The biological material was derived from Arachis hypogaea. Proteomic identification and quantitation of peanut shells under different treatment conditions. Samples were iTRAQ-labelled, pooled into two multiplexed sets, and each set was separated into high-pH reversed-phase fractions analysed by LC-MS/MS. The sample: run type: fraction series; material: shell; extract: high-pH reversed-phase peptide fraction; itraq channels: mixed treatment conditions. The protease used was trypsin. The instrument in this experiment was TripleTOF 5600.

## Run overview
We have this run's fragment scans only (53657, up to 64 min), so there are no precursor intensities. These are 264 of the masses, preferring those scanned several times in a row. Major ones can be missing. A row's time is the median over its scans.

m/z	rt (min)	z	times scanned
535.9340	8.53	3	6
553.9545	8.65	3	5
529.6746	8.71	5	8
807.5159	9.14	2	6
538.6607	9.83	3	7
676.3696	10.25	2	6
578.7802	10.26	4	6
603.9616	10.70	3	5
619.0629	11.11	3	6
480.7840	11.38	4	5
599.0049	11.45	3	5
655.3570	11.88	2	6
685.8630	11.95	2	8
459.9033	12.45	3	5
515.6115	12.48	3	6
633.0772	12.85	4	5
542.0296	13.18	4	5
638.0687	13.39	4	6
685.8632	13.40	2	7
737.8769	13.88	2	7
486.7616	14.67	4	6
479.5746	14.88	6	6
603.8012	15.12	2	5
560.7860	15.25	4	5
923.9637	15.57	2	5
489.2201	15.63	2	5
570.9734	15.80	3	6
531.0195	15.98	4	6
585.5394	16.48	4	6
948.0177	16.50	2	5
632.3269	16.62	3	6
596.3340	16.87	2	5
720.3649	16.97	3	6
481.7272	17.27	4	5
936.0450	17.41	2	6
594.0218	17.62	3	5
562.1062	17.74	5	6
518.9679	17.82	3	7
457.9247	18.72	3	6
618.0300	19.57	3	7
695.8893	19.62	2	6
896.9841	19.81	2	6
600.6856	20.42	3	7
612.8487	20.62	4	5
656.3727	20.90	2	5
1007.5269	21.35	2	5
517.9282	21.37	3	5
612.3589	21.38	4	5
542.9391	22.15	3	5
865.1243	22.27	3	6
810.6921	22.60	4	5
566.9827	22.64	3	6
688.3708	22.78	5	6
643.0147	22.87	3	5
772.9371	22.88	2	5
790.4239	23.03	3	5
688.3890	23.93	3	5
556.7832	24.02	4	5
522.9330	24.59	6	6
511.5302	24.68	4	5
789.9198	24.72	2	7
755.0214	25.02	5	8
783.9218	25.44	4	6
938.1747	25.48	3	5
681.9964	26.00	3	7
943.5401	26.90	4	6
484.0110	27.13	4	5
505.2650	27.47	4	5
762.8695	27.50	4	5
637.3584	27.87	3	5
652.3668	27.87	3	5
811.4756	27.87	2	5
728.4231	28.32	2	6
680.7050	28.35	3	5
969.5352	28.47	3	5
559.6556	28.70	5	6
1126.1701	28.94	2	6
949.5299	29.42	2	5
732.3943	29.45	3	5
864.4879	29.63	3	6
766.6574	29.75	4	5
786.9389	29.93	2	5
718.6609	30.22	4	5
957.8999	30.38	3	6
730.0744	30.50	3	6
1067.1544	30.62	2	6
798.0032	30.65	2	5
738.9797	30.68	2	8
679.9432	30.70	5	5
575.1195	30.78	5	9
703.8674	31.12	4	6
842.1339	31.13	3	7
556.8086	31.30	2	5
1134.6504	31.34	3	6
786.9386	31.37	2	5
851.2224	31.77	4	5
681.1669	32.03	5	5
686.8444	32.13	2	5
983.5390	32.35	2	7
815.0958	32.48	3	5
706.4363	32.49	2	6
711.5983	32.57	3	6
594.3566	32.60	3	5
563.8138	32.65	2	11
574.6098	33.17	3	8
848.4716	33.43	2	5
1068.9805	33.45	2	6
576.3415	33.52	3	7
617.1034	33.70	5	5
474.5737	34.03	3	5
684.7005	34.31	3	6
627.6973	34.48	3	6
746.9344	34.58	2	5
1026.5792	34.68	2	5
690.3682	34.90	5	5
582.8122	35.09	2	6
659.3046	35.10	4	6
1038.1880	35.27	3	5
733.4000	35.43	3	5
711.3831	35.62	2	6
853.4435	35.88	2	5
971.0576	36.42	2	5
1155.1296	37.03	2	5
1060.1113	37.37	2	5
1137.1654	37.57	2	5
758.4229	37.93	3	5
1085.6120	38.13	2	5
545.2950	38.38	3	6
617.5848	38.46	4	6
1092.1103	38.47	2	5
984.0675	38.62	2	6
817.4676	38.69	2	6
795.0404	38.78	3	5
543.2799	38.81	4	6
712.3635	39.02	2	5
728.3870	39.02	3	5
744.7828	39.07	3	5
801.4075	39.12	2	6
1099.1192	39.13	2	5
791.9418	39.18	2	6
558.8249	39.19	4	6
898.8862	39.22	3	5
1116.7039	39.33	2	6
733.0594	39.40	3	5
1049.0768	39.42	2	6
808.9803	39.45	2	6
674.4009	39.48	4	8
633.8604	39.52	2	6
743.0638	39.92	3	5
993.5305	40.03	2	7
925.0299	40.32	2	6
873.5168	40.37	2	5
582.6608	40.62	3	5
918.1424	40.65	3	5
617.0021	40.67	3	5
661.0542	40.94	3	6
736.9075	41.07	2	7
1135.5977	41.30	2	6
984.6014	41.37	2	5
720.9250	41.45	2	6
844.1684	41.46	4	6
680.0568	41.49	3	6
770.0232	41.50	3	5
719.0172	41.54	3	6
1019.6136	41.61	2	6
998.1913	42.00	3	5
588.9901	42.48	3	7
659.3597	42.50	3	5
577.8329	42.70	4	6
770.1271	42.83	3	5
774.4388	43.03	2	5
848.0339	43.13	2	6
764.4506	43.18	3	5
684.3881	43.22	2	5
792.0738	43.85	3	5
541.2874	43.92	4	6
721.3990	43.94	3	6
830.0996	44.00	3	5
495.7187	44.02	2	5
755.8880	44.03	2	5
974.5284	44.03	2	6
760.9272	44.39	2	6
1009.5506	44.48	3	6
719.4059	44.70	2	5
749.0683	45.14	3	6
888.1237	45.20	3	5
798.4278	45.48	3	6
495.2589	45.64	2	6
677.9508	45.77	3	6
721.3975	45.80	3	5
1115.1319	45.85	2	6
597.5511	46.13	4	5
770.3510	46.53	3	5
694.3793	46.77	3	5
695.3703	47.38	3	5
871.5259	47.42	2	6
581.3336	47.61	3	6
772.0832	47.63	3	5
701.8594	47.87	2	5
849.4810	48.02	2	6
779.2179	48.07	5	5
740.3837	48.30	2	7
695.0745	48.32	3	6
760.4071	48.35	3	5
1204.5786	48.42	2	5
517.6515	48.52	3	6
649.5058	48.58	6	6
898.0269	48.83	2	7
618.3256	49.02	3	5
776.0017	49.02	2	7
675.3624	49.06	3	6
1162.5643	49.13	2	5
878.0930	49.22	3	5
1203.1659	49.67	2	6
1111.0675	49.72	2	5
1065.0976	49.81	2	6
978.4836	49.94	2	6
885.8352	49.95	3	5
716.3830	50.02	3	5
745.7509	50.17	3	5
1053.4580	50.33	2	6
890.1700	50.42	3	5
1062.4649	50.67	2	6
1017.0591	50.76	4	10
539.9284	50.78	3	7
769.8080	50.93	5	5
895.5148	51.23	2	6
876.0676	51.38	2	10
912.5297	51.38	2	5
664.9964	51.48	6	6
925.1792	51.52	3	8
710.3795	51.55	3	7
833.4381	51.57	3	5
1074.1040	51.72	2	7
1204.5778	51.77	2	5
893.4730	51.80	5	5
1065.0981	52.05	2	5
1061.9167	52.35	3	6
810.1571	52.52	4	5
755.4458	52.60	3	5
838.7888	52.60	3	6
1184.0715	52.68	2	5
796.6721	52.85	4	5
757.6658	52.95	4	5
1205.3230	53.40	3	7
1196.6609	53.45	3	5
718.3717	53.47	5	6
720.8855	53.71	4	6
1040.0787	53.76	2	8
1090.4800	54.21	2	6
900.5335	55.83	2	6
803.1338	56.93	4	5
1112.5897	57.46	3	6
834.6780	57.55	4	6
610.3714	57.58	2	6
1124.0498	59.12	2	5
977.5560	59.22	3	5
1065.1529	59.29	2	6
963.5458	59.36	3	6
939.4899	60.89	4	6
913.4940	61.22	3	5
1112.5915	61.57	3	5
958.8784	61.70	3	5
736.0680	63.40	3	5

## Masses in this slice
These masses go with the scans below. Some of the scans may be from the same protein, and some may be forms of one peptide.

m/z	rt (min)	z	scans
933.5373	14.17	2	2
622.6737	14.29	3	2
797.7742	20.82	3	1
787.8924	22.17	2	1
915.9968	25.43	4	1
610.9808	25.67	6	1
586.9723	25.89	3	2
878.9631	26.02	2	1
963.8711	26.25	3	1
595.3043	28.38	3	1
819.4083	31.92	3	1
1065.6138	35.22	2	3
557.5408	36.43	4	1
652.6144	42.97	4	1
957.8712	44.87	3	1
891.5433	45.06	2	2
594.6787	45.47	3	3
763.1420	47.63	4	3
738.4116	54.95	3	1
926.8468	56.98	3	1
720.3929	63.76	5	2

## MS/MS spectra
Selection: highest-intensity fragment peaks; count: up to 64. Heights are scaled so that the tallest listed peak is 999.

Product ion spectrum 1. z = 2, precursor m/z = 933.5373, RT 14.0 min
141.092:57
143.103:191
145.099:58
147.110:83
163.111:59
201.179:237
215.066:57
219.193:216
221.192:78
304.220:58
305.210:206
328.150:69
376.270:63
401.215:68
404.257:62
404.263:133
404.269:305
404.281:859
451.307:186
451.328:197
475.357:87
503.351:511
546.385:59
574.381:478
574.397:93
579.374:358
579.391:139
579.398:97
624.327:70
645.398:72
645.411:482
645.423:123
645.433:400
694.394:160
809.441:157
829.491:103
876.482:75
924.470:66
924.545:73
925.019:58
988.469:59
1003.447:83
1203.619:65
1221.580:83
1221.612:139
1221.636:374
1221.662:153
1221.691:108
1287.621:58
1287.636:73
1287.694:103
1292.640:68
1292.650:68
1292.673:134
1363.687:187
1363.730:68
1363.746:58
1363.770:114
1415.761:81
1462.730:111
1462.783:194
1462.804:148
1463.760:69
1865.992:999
Peptide call: [+304.2054]-VVAAPSIDDDGAK[+304.2054]
Conf.: very high
Source protein: Patellin-3 (Ahy_A03g012295, A0A445DT01)
Ion assignments:
ion	m/z
b1	404.281
a2	475.357
b2	503.351
a3	546.385
b3	574.381
y3	579.374
b4	645.423
y4	694.394
y5	809.441
y6	924.470
precursor-NH3++	925.019
y9-H2O	1203.619
y9	1221.636
b10	1287.694
y10	1292.673
y11	1363.687
y12	1462.783

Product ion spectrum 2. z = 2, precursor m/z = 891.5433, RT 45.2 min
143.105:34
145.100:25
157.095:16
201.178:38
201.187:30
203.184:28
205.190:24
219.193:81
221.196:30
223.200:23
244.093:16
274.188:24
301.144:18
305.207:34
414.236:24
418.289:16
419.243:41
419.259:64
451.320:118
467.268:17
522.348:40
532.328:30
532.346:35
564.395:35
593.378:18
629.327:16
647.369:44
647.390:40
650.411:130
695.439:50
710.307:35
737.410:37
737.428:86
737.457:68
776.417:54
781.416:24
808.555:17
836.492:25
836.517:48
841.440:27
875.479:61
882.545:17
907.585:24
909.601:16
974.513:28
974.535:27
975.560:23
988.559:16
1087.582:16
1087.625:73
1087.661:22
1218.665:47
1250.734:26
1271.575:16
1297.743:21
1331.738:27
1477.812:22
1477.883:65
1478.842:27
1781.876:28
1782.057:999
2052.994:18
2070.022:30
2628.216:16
Peptide call: [+304.2054]-NIDEVVLMLK[+304.2054]
Conf.: very high
Source protein: Coatomer subunit beta (Ahy_B09g094594, A0A444XBN7)
Ion assignments:
ion	m/z
b1	419.259
y1	451.320
b2	532.346
y2	564.395
b3	647.369
y3	695.439
b4	776.417
b5	875.479
precursor-H2O++	882.545
y5	907.585
b6	974.535
b7	1087.625
b8	1218.665
y8	1250.734
b9	1331.738
precursor	1782.057

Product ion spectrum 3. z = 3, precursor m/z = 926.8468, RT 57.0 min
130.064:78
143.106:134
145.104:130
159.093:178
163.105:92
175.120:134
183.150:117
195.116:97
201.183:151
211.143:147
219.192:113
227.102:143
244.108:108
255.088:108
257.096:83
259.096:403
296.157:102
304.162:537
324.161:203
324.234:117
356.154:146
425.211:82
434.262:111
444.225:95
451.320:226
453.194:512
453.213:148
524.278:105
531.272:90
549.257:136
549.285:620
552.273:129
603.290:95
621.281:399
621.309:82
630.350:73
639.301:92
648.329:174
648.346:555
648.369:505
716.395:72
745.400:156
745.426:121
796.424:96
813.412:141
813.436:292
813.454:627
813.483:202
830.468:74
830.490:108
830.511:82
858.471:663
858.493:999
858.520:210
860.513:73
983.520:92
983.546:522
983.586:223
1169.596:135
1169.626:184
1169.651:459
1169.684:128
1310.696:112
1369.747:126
Peptide call: [+304.2054]-EDVPLPPEEVSIWGIPLLADER
Conf.: very high
Source protein: Patellin-3 (Ahy_A03g012295, A0A445DT01)
Ion assignments:
ion	m/z
imm. W	159.093
y1	175.120
y2	304.162
b1	434.262
int. SIWG	444.225
b2-H2O	531.272
b2	549.285
b3-H2O	630.350
int. PPEEVS	639.301
b3	648.346
y6	716.395
b4	745.400
y7-NH3	796.424
y7	813.454
a5	830.490
b5	858.493
y9	983.546
y10	1169.626
b9	1310.696
y12	1369.747

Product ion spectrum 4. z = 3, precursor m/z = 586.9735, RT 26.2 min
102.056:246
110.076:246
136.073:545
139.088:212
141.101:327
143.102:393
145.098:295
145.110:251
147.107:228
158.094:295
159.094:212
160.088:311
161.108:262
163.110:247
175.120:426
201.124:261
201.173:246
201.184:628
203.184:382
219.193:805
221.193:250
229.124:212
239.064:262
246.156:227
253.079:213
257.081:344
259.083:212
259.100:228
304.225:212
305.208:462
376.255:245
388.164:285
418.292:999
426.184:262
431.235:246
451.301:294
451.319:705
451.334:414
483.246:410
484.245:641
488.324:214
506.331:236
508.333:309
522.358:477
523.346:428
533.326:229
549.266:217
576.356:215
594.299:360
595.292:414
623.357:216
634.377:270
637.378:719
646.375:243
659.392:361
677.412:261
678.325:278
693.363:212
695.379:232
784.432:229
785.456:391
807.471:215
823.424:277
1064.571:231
Peptide call: [+304.2054]-LSATEEEVYNAAR as its M+2 isotope
Conf.: very high
Source protein: ABC transporter B family member (Ahy_A07g032811, A0A445C7V5)
Ion assignments:
ion	m/z
imm. E	102.056
imm. Y	136.073
y1-NH3	158.094
y1	175.120
y2	246.156
b1	418.292
y4	431.235
b3	576.356
y5	594.299
b4-H2O	659.392
b4	677.412
y6	693.363

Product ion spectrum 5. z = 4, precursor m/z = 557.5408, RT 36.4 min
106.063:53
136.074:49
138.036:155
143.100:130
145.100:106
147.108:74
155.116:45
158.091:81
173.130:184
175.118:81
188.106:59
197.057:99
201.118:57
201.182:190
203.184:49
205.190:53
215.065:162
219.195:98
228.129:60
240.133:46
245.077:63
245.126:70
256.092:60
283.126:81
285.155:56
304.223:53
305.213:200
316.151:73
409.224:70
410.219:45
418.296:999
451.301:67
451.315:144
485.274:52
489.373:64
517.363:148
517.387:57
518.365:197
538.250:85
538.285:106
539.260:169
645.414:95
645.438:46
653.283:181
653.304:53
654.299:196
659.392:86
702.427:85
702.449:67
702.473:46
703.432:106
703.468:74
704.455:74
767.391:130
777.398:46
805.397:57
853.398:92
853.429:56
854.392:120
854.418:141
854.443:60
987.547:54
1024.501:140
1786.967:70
Peptide call: not identified

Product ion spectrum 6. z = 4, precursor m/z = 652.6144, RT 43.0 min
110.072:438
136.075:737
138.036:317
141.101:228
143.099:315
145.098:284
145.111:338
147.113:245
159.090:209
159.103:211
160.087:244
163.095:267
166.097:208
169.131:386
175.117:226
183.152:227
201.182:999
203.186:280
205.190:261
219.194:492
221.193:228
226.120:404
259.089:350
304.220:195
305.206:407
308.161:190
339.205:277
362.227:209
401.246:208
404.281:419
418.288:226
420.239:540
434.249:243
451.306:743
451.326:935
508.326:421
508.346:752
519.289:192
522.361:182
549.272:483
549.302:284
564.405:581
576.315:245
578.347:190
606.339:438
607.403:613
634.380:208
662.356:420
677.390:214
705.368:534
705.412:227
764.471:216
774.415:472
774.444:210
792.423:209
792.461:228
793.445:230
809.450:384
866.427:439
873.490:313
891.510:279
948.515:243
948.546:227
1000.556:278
Peptide call: [+304.2054]-VDSVSVGPQIAQVTDSIVGK[+304.2054]
Conf.: high
Source protein: BAT2 N-terminal domain-containing protein (Ahy_A01g002109, A0A445EQD9)
Ion assignments:
ion	m/z
int. PQI	339.205
b1	404.281
y1	451.326
y2	508.346
a3	578.347
b3	606.339
y3	607.403
b4	705.412
b5-H2O	774.444
b6-H2O	873.490
b6	891.510
b7	948.515

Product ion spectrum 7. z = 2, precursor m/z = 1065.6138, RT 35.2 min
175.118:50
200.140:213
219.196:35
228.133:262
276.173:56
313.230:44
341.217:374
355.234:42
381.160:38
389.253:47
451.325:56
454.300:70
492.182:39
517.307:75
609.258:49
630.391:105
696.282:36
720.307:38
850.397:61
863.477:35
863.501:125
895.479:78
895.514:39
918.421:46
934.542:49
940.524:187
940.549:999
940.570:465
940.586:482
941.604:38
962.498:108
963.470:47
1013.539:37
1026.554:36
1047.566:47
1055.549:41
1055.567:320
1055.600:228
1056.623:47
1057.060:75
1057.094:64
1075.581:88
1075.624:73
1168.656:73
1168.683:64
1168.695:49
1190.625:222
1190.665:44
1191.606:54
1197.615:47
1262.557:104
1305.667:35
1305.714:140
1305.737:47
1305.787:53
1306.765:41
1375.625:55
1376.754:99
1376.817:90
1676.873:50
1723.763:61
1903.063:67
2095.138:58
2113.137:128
Peptide call: none found

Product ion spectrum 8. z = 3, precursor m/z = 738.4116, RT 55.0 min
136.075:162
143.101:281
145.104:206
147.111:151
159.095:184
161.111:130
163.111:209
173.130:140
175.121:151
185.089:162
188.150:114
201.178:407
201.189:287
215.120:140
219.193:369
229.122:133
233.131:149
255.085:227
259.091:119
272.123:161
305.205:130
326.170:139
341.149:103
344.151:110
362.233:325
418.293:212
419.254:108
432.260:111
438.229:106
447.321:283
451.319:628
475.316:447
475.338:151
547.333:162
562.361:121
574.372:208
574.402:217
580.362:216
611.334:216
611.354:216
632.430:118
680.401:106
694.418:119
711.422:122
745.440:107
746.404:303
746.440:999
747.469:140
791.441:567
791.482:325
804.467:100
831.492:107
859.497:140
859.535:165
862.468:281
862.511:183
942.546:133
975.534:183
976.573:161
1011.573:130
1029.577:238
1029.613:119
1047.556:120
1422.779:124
Peptide call: [+304.2054]-GIVGDITSLFDPNEK[+304.2054]
Conf.: very high
Source protein: Photosystem II D1 processing protein-H2 (Ahy_B09g100132, A0A444XWW7)
Ion assignments:
ion	m/z
int. VGD	272.123
int. PNE	341.149
b1	362.233
a2	447.321
y1	451.319
b2	475.316
y2-H2O	562.361
y2	580.362
b5	746.440
b6	859.535
b7-H2O	942.546
b8-H2O	1029.577
b11	1422.779

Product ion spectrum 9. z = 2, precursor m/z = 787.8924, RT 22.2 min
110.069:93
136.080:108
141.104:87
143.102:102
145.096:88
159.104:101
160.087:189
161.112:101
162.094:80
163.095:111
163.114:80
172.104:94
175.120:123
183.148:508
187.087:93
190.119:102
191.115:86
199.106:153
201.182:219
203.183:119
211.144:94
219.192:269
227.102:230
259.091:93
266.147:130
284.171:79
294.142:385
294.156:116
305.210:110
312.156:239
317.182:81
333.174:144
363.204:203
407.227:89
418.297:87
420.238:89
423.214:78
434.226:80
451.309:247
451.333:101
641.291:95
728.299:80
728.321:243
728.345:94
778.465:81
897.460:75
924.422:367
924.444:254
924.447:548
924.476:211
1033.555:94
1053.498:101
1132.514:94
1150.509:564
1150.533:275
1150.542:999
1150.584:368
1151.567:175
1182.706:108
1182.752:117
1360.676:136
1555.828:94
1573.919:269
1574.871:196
Peptide call: [+42.0106]-ATPIPEPVSYDSTR
Conf.: very high
Source protein: Short-chain type dehydrogenase/reductase (Ahy_A06g029271, A0A445CT13)
Ion assignments:
ion	m/z
y1	175.120
b3-H2O	294.142
b3	312.156
y3	363.204
b4-H2O	407.227
y5	641.291
y6	728.321
y8	924.444
y9	1053.498
y10	1150.542
y12	1360.676

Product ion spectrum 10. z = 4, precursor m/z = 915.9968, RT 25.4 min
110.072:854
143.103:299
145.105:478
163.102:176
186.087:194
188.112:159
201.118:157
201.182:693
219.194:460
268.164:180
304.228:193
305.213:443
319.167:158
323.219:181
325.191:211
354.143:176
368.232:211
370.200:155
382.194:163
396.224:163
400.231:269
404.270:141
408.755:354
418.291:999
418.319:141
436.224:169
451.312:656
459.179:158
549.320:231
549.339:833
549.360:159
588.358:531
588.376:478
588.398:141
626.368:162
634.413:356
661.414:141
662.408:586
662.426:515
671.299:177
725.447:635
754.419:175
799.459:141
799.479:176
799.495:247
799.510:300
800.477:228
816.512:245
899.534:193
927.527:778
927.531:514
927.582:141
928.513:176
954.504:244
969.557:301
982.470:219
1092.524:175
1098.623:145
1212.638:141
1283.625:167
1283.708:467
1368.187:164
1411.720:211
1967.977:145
Peptide call: [+304.2054]-IMIHQPLGGAQGGQTDIDIQANEMLHHK[+304.2054]
Conf.: very high
Source protein: ATP-dependent Clp protease proteolytic subunit (DS421_19g648760, A0A6B9V8I4)
Ion assignments:
ion	m/z
imm. H	110.072
int. GGA	186.087
int. PLG	268.164
whole tag	305.213
int. QPLG	396.224
b1	418.291
y1	451.312
b2	549.339
y2	588.376
b9++	626.368
b3	662.426
y3	725.447
b12++	754.419
b4	799.479
b5	927.531
y5	969.557
y6	1098.623
y7	1212.638
y8	1283.708
y9	1411.720

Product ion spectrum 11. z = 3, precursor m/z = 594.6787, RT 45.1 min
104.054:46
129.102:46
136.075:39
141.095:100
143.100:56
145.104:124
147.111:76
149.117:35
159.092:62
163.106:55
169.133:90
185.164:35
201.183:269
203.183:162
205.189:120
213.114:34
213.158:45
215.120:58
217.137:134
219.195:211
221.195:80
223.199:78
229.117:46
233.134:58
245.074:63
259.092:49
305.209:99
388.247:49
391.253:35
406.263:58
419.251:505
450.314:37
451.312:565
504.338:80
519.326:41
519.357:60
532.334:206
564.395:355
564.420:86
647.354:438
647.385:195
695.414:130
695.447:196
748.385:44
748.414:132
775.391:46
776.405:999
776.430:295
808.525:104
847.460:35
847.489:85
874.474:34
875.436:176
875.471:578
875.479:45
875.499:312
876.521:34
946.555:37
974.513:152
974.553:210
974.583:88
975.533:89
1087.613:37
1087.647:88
The same neutral mass as scan 2, at another charge and at about the same time. Shared peaks include that scan's b2, b4, b5, b6, b7, y1, y2 and y3.
Peptide call: [+304.2054]-NIDEVVLMLK[+304.2054]
Conf.: very high
Source protein: Coatomer subunit beta (Ahy_B09g094594, A0A444XBN7)
Ion assignments:
ion	m/z
imm. M	104.054
a1	391.253
b1	419.251
y1	451.312
a2	504.338
b2	532.334
y2	564.395
y3	695.447
a4	748.414
b4	776.405
y4	808.525
b5	875.479
b6	974.553
b7	1087.647

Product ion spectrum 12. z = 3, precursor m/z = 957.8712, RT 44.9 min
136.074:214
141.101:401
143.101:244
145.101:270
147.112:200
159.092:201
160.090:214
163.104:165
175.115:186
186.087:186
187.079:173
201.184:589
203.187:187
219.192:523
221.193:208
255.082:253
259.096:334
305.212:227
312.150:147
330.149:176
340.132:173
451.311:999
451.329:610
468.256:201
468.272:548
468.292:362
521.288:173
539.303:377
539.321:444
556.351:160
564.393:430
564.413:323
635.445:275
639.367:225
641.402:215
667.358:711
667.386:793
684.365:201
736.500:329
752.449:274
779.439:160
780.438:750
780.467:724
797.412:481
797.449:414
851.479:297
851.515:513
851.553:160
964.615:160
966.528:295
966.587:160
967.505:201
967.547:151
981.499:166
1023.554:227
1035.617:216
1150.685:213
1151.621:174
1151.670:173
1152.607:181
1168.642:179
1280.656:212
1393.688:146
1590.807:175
Peptide call: [+304.2054]-YAQLWGQQNNTIDAIDTAIK[+304.2054]
Conf.: very high
Source protein: ABC transporter B family member (Ahy_A07g032811, A0A445C7V5)
Ion assignments:
ion	m/z
imm. Y	136.074
imm. W	159.092
whole tag	305.212
y1	451.311
b1	468.272
b2	539.321
y2	564.393
y3	635.445
a3	639.367
y4	736.500
b4	780.467
y5	851.515
y6	964.615
b5	966.528
b6	1023.554
y7	1035.617
b7	1151.621
b11-H2O	1590.807

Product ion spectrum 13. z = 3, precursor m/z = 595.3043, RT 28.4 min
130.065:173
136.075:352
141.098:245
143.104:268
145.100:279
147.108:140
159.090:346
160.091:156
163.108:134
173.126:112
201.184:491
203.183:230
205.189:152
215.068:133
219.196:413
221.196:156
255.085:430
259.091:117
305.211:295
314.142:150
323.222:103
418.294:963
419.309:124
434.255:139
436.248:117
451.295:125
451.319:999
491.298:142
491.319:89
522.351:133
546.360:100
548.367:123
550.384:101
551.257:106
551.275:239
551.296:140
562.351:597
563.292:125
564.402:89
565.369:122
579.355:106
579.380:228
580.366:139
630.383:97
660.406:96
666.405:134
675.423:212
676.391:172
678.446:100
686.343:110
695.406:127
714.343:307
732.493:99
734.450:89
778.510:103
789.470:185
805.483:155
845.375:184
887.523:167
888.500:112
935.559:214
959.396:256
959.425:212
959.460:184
Peptide call: [+304.2054]-MDYMNFVQK[+304.2054]
Conf.: very high
Source protein: Glucose-1-phosphate adenylyltransferase (Ahy_A07g034486, A0A445CBZ6)
Ion assignments:
ion	m/z
imm. Y	136.075
whole tag	305.211
b1	436.248
y1	451.319
b2	551.275
y2-NH3	562.351
y2	579.380
y3	678.446
a3	686.343
b3	714.343
b4	845.375
b5	959.425

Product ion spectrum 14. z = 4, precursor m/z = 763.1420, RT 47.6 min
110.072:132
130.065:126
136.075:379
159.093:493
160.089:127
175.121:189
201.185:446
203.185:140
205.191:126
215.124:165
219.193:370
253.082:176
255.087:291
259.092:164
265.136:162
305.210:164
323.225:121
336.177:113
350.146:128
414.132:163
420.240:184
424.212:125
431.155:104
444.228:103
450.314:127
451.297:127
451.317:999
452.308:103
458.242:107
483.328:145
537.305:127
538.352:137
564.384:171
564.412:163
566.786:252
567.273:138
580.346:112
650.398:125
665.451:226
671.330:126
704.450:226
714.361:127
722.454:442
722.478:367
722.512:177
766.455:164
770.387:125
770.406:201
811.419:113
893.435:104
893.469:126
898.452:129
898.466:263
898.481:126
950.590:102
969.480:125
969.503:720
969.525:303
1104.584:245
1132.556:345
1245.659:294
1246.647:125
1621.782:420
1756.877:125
Peptide call: [+304.2054]-DHNVQAYLFNDYWEDIGTIK[+304.2054]
Conf.: very high
Source protein: Glucose-1-phosphate adenylyltransferase (Ahy_A07g034486, A0A445CBZ6)
Ion assignments:
ion	m/z
imm. H	110.072
imm. Y	136.075
imm. W	159.093
whole tag	305.210
b3++	336.177
b1	420.240
int. WED	431.155
y1	451.317
y2	564.412
b7++	566.786
y3	665.451
b3	671.330
y4-H2O	704.450
y4	722.478
b4	770.406
b5	898.466
y6	950.590
b6	969.503
b7	1132.556
b8	1245.659
b11	1621.782

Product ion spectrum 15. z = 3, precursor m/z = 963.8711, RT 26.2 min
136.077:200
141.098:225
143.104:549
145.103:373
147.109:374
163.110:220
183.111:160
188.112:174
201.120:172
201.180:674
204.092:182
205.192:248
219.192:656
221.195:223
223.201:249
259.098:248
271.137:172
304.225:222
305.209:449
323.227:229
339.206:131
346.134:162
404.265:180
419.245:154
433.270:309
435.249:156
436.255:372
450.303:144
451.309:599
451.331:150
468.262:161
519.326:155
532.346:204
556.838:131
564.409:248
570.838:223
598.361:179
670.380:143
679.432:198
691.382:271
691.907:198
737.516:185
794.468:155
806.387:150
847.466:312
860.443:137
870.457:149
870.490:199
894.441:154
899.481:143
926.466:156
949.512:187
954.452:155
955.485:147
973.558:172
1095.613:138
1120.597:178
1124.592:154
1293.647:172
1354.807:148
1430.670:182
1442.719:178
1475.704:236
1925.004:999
Peptide call: [+304.2054]-K[+304.2054]GMSQLELEDEVQDDLK[+304.2054]
Conf.: high
Source protein: Coatomer subunit beta (Ahy_B09g094594, A0A444XBN7)
Ion assignments:
ion	m/z
y1	451.309
y2	564.409
b5++	570.838
y3	679.432
b7++	691.907
b1	737.516
y4	794.468
b10++	870.490

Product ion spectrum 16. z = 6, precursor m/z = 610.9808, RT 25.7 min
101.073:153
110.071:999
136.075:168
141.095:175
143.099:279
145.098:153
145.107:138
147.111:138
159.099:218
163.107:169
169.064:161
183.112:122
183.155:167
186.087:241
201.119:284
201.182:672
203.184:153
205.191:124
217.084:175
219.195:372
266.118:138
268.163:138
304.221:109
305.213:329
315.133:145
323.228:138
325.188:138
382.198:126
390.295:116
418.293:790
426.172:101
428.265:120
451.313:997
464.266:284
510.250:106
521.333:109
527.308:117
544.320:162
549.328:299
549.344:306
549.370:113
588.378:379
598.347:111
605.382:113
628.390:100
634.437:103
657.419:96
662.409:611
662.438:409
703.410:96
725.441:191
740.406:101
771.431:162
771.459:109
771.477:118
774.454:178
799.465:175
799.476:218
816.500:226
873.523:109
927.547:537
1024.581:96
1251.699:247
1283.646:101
Same neutral mass as scan 10, in a different charge state and at about the same time. Recurring here: that scan's b1, b2, b4, b5, y1, y2 and y3.
Peptide call: [+304.2054]-IMIHQPLGGAQGGQTDIDIQANEMLHHK[+304.2054]
Conf.: high
Source protein: ATP-dependent Clp protease proteolytic subunit (DS421_19g648760, A0A6B9V8I4)
Ion assignments:
ion	m/z
imm. H	110.071
int. QG	186.087
int. PLG	268.163
whole tag	305.213
a1	390.295
b1	418.293
y1	451.313
b5++	464.266
a2	521.333
b2	549.344
y2	588.378
a3	634.437
b3	662.409
y3	725.441
a4	771.477
b4	799.476
b5	927.547
b6	1024.581
b9	1251.699

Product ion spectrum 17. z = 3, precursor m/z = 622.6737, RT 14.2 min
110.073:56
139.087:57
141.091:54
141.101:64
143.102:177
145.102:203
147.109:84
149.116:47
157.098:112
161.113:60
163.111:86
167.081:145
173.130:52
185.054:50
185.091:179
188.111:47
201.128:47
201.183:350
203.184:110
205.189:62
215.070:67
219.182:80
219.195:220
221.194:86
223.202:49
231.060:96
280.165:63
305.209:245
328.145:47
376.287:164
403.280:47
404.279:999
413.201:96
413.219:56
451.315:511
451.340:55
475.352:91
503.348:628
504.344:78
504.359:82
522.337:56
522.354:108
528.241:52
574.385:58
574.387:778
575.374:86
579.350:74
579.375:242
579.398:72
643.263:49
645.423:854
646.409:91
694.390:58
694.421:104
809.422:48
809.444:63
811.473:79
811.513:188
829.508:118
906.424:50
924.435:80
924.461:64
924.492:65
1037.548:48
The same neutral mass as scan 1, in a different charge state and at about the same time. Shared peaks include scan 1's b1, b2, b3, b4, y3, y5 and y6.
Peptide call: [+304.2054]-VVAAPSIDDDGAK[+304.2054]
Conf.: very high
Source protein: Patellin-3 (Ahy_A03g012295, A0A445DT01)
Ion assignments:
ion	m/z
int. PS-CO	157.098
int. PS-H2O	167.081
int. PS	185.091
int. DD	231.060
a1	376.287
b1	404.279
int. PSID	413.201
y1	451.315
a2	475.352
b2	503.348
y2-H2O	504.344
y2	522.354
b3	574.387
y3	579.375
b4	645.423
y5	809.422
b6	829.508
y6	924.461
y7	1037.548

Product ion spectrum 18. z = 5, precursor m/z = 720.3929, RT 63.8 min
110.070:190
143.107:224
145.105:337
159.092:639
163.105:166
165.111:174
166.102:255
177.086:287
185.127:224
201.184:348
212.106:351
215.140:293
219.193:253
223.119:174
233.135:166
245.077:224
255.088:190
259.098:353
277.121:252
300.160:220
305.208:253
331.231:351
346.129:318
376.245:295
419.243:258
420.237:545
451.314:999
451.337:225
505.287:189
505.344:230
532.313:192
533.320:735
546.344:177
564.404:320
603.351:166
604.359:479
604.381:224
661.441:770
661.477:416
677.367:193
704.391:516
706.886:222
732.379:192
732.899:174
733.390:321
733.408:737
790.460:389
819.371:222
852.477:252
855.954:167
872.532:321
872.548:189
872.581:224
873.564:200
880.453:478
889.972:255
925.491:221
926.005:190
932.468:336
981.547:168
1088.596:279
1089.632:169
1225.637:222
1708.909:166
Peptide call: [+304.2054]-DLAEFTDEVAEIIK[+304.2054]EDLWPNPLK[+304.2054]
Conf.: high
Source protein: NAP1-related protein (Ahy_B04g073274, A0A444ZQ09)
Ion assignments:
ion	m/z
imm. W	159.092
y3++	331.231
b1	420.237
y1	451.314
b2	533.320
y2	564.404
b3	604.359
b4	733.408
int. IK[+304.2054]ED	790.460
y5	872.548

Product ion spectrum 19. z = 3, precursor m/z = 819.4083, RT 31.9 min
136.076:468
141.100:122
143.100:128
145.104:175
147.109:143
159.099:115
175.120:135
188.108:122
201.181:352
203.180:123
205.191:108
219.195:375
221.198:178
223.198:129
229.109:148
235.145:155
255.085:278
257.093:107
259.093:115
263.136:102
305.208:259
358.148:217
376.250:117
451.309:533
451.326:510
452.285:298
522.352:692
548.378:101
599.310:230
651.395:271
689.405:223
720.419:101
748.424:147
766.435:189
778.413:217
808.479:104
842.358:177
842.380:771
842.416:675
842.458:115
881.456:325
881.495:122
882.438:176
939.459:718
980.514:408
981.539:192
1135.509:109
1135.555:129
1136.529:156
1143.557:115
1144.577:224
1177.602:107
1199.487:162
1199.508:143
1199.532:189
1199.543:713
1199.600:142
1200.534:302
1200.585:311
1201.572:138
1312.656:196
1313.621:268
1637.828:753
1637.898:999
Peptide call: [+304.2054]-FM[+15.9949]QDPMEIYVDDEAK[+304.2054] as its M+1 isotope
Conf.: very high
Source protein: RNA helicase (Ahy_A02g009950, A0A445EIW8)
Ion assignments:
ion	m/z
imm. Y	136.076
y1	451.326
b1	452.285
y2	522.352
b2	599.310
y3	651.395
y4-H2O	748.424
y4	766.435
b4	842.416
y5	881.456
b5	939.459
y6	980.514
b7	1199.543

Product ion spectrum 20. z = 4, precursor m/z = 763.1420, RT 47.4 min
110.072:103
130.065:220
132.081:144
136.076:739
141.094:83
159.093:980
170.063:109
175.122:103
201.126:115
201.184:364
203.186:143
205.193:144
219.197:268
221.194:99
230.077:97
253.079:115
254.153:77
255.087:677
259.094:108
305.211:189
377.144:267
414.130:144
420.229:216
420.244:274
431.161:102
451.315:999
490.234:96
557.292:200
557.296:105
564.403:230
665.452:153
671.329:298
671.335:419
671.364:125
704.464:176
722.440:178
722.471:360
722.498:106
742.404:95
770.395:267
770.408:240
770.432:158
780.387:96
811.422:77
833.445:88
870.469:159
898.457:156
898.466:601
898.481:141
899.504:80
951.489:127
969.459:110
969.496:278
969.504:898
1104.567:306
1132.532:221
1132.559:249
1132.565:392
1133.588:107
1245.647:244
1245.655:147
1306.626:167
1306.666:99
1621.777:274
The same precursor as scan 14 and at about the same time. Shared peaks include that scan's b6, b7, b8, b11, y1, y2, y3 and y4.
Peptide call: [+304.2054]-DHNVQAYLFNDYWEDIGTIK[+304.2054]
Conf.: very high
Source protein: Glucose-1-phosphate adenylyltransferase (Ahy_A07g034486, A0A445CBZ6)
Ion assignments:
ion	m/z
imm. H	110.072
imm. Y	136.076
imm. W	159.093
int. ND	230.077
whole tag	305.211
int. FND	377.144
b1	420.244
y1	451.315
b2	557.296
y2	564.403
y3	665.452
b3	671.335
y4-H2O	704.464
y4	722.471
b4	770.408
a5	870.469
b5	898.466
b6-H2O	951.489
b6	969.504
a7	1104.567
b7	1132.565
b8	1245.655
y19-H2O++	1306.666
b11	1621.777

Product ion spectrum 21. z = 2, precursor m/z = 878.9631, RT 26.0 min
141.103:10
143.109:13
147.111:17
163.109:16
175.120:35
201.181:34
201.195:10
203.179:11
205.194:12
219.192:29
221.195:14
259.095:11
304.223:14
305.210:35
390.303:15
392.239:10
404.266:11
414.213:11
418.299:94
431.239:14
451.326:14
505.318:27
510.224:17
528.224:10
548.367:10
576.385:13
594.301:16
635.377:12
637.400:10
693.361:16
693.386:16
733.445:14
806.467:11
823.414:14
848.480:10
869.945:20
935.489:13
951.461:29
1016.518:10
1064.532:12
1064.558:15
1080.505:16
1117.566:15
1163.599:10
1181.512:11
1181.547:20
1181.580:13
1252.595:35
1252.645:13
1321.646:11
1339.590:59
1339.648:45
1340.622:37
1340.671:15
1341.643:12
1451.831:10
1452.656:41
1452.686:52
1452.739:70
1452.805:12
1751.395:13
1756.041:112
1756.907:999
Peptide call: [+304.2054]-LSATEEEVYNAAR
Conf.: very high
Source protein: ABC transporter B family member (Ahy_A07g032811, A0A445C7V5)
Ion assignments:
ion	m/z
y1	175.120
a1	390.303
y4-NH3	414.213
b1	418.299
y4	431.239
a3	548.367
y5	594.301
y6	693.361
b5	806.467
precursor-H2O++	869.945
b6	935.489
y8	951.461
b7	1064.532
y9	1080.505
b8	1163.599
y10	1181.547
y11	1252.595
y12	1339.590
precursor	1756.907

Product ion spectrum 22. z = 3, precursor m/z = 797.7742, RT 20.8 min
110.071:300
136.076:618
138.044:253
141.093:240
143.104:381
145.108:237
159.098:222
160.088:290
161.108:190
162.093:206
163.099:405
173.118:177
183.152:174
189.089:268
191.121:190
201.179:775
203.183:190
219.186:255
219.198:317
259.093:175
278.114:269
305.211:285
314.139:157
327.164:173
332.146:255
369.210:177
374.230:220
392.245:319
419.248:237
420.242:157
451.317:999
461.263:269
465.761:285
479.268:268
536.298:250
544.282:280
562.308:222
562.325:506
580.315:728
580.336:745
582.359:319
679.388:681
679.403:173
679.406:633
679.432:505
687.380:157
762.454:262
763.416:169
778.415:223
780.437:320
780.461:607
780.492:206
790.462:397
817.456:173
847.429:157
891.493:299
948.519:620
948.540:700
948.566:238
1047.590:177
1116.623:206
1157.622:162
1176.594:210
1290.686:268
Peptide call: [+304.2054]-SSTPITGVSTYNVTPMK[+304.2054]
Conf.: very high
Source protein: Uncharacterized protein (Ahy_B08g090198, A0A444XZN4)
Ion assignments:
ion	m/z
imm. Y	136.076
whole tag	305.211
int. PITG	369.210
b1	392.245
y1	451.317
b2-H2O	461.263
b2	479.268
b3-H2O	562.308
b3	580.315
y2	582.359
y3	679.406
y4-H2O	762.454
y4	780.461
b5	790.462
b6	891.493
y15-NH3++	948.519
b7	948.540
b8	1047.590
b9-H2O	1116.623

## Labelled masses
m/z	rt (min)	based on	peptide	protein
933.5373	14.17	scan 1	[+304.2054]-VVAAPSIDDDGAK[+304.2054]	Patellin-3 (A0A445DT01)
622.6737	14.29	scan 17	[+304.2054]-VVAAPSIDDDGAK[+304.2054]	Patellin-3 (A0A445DT01)
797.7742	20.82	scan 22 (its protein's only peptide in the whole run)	[+304.2054]-SSTPITGVSTYNVTPMK[+304.2054]	Uncharacterized protein (A0A444XZN4) (rests on one peptide)
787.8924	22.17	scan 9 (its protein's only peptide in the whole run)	[+42.0106]-ATPIPEPVSYDSTR	Short-chain type dehydrogenase/reductase (A0A445CT13) (rests on one peptide)
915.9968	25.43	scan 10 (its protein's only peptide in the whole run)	[+304.2054]-IMIHQPLGGAQGGQTDIDIQANEMLHHK[+304.2054]	ATP-dependent Clp protease proteolytic subunit (A0A6B9V8I4) (rests on one peptide)
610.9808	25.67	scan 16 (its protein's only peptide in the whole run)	[+304.2054]-IMIHQPLGGAQGGQTDIDIQANEMLHHK[+304.2054]	ATP-dependent Clp protease proteolytic subunit (A0A6B9V8I4) (rests on one peptide)
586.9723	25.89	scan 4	[+304.2054]-LSATEEEVYNAAR as its M+2 isotope	ABC transporter B family member (A0A445C7V5)
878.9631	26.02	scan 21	[+304.2054]-LSATEEEVYNAAR	ABC transporter B family member (A0A445C7V5)
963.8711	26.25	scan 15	[+304.2054]-K[+304.2054]GMSQLELEDEVQDDLK[+304.2054]	Coatomer subunit beta (A0A444XBN7)
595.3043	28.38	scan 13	[+304.2054]-MDYMNFVQK[+304.2054]	Glucose-1-phosphate adenylyltransferase (A0A445CBZ6)
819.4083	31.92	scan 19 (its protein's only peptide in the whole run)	[+304.2054]-FM[+15.9949]QDPMEIYVDDEAK[+304.2054] as its M+1 isotope	RNA helicase (A0A445EIW8) (rests on one peptide)
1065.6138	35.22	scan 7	unassigned	-
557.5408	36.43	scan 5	unassigned	-
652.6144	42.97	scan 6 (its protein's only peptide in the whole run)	[+304.2054]-VDSVSVGPQIAQVTDSIVGK[+304.2054]	BAT2 N-terminal domain-containing protein (A0A445EQD9) (rests on one peptide)
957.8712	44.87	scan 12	[+304.2054]-YAQLWGQQNNTIDAIDTAIK[+304.2054]	ABC transporter B family member (A0A445C7V5)
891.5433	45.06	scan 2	[+304.2054]-NIDEVVLMLK[+304.2054]	Coatomer subunit beta (A0A444XBN7)
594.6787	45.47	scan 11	[+304.2054]-NIDEVVLMLK[+304.2054]	Coatomer subunit beta (A0A444XBN7)
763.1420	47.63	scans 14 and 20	[+304.2054]-DHNVQAYLFNDYWEDIGTIK[+304.2054]	Glucose-1-phosphate adenylyltransferase (A0A445CBZ6)
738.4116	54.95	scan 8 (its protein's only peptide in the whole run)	[+304.2054]-GIVGDITSLFDPNEK[+304.2054]	Photosystem II D1 processing protein-H2 (A0A444XWW7) (rests on one peptide)
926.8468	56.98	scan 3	[+304.2054]-EDVPLPPEEVSIWGIPLLADER	Patellin-3 (A0A445DT01)
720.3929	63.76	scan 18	[+304.2054]-DLAEFTDEVAEIIK[+304.2054]EDLWPNPLK[+304.2054]	NAP1-related protein (A0A444ZQ09)

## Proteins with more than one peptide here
- Scans 1, 3 and 17: 2 peptides of Patellin-3 (Ahy_A03g012295, A0A445DT01). These scans cover residues 139-151 and 184-205 of its 532 residues.
- Scans 2, 11 and 15: 2 peptides of Coatomer subunit beta (Ahy_B09g094594, A0A444XBN7). These scans cover residues 348-357 and 684-700 of its 976 residues.
- Scans 4, 12 and 21: 2 peptides of ABC transporter B family member (Ahy_A07g032811, A0A445C7V5). These scans cover residues 613-625 and 742-761 of its 766 residues.
- Scans 13, 14 and 20: 2 peptides of Glucose-1-phosphate adenylyltransferase (Ahy_A07g034486, A0A445CBZ6). These scans cover residues 220-228 and 335-354 of its 519 residues.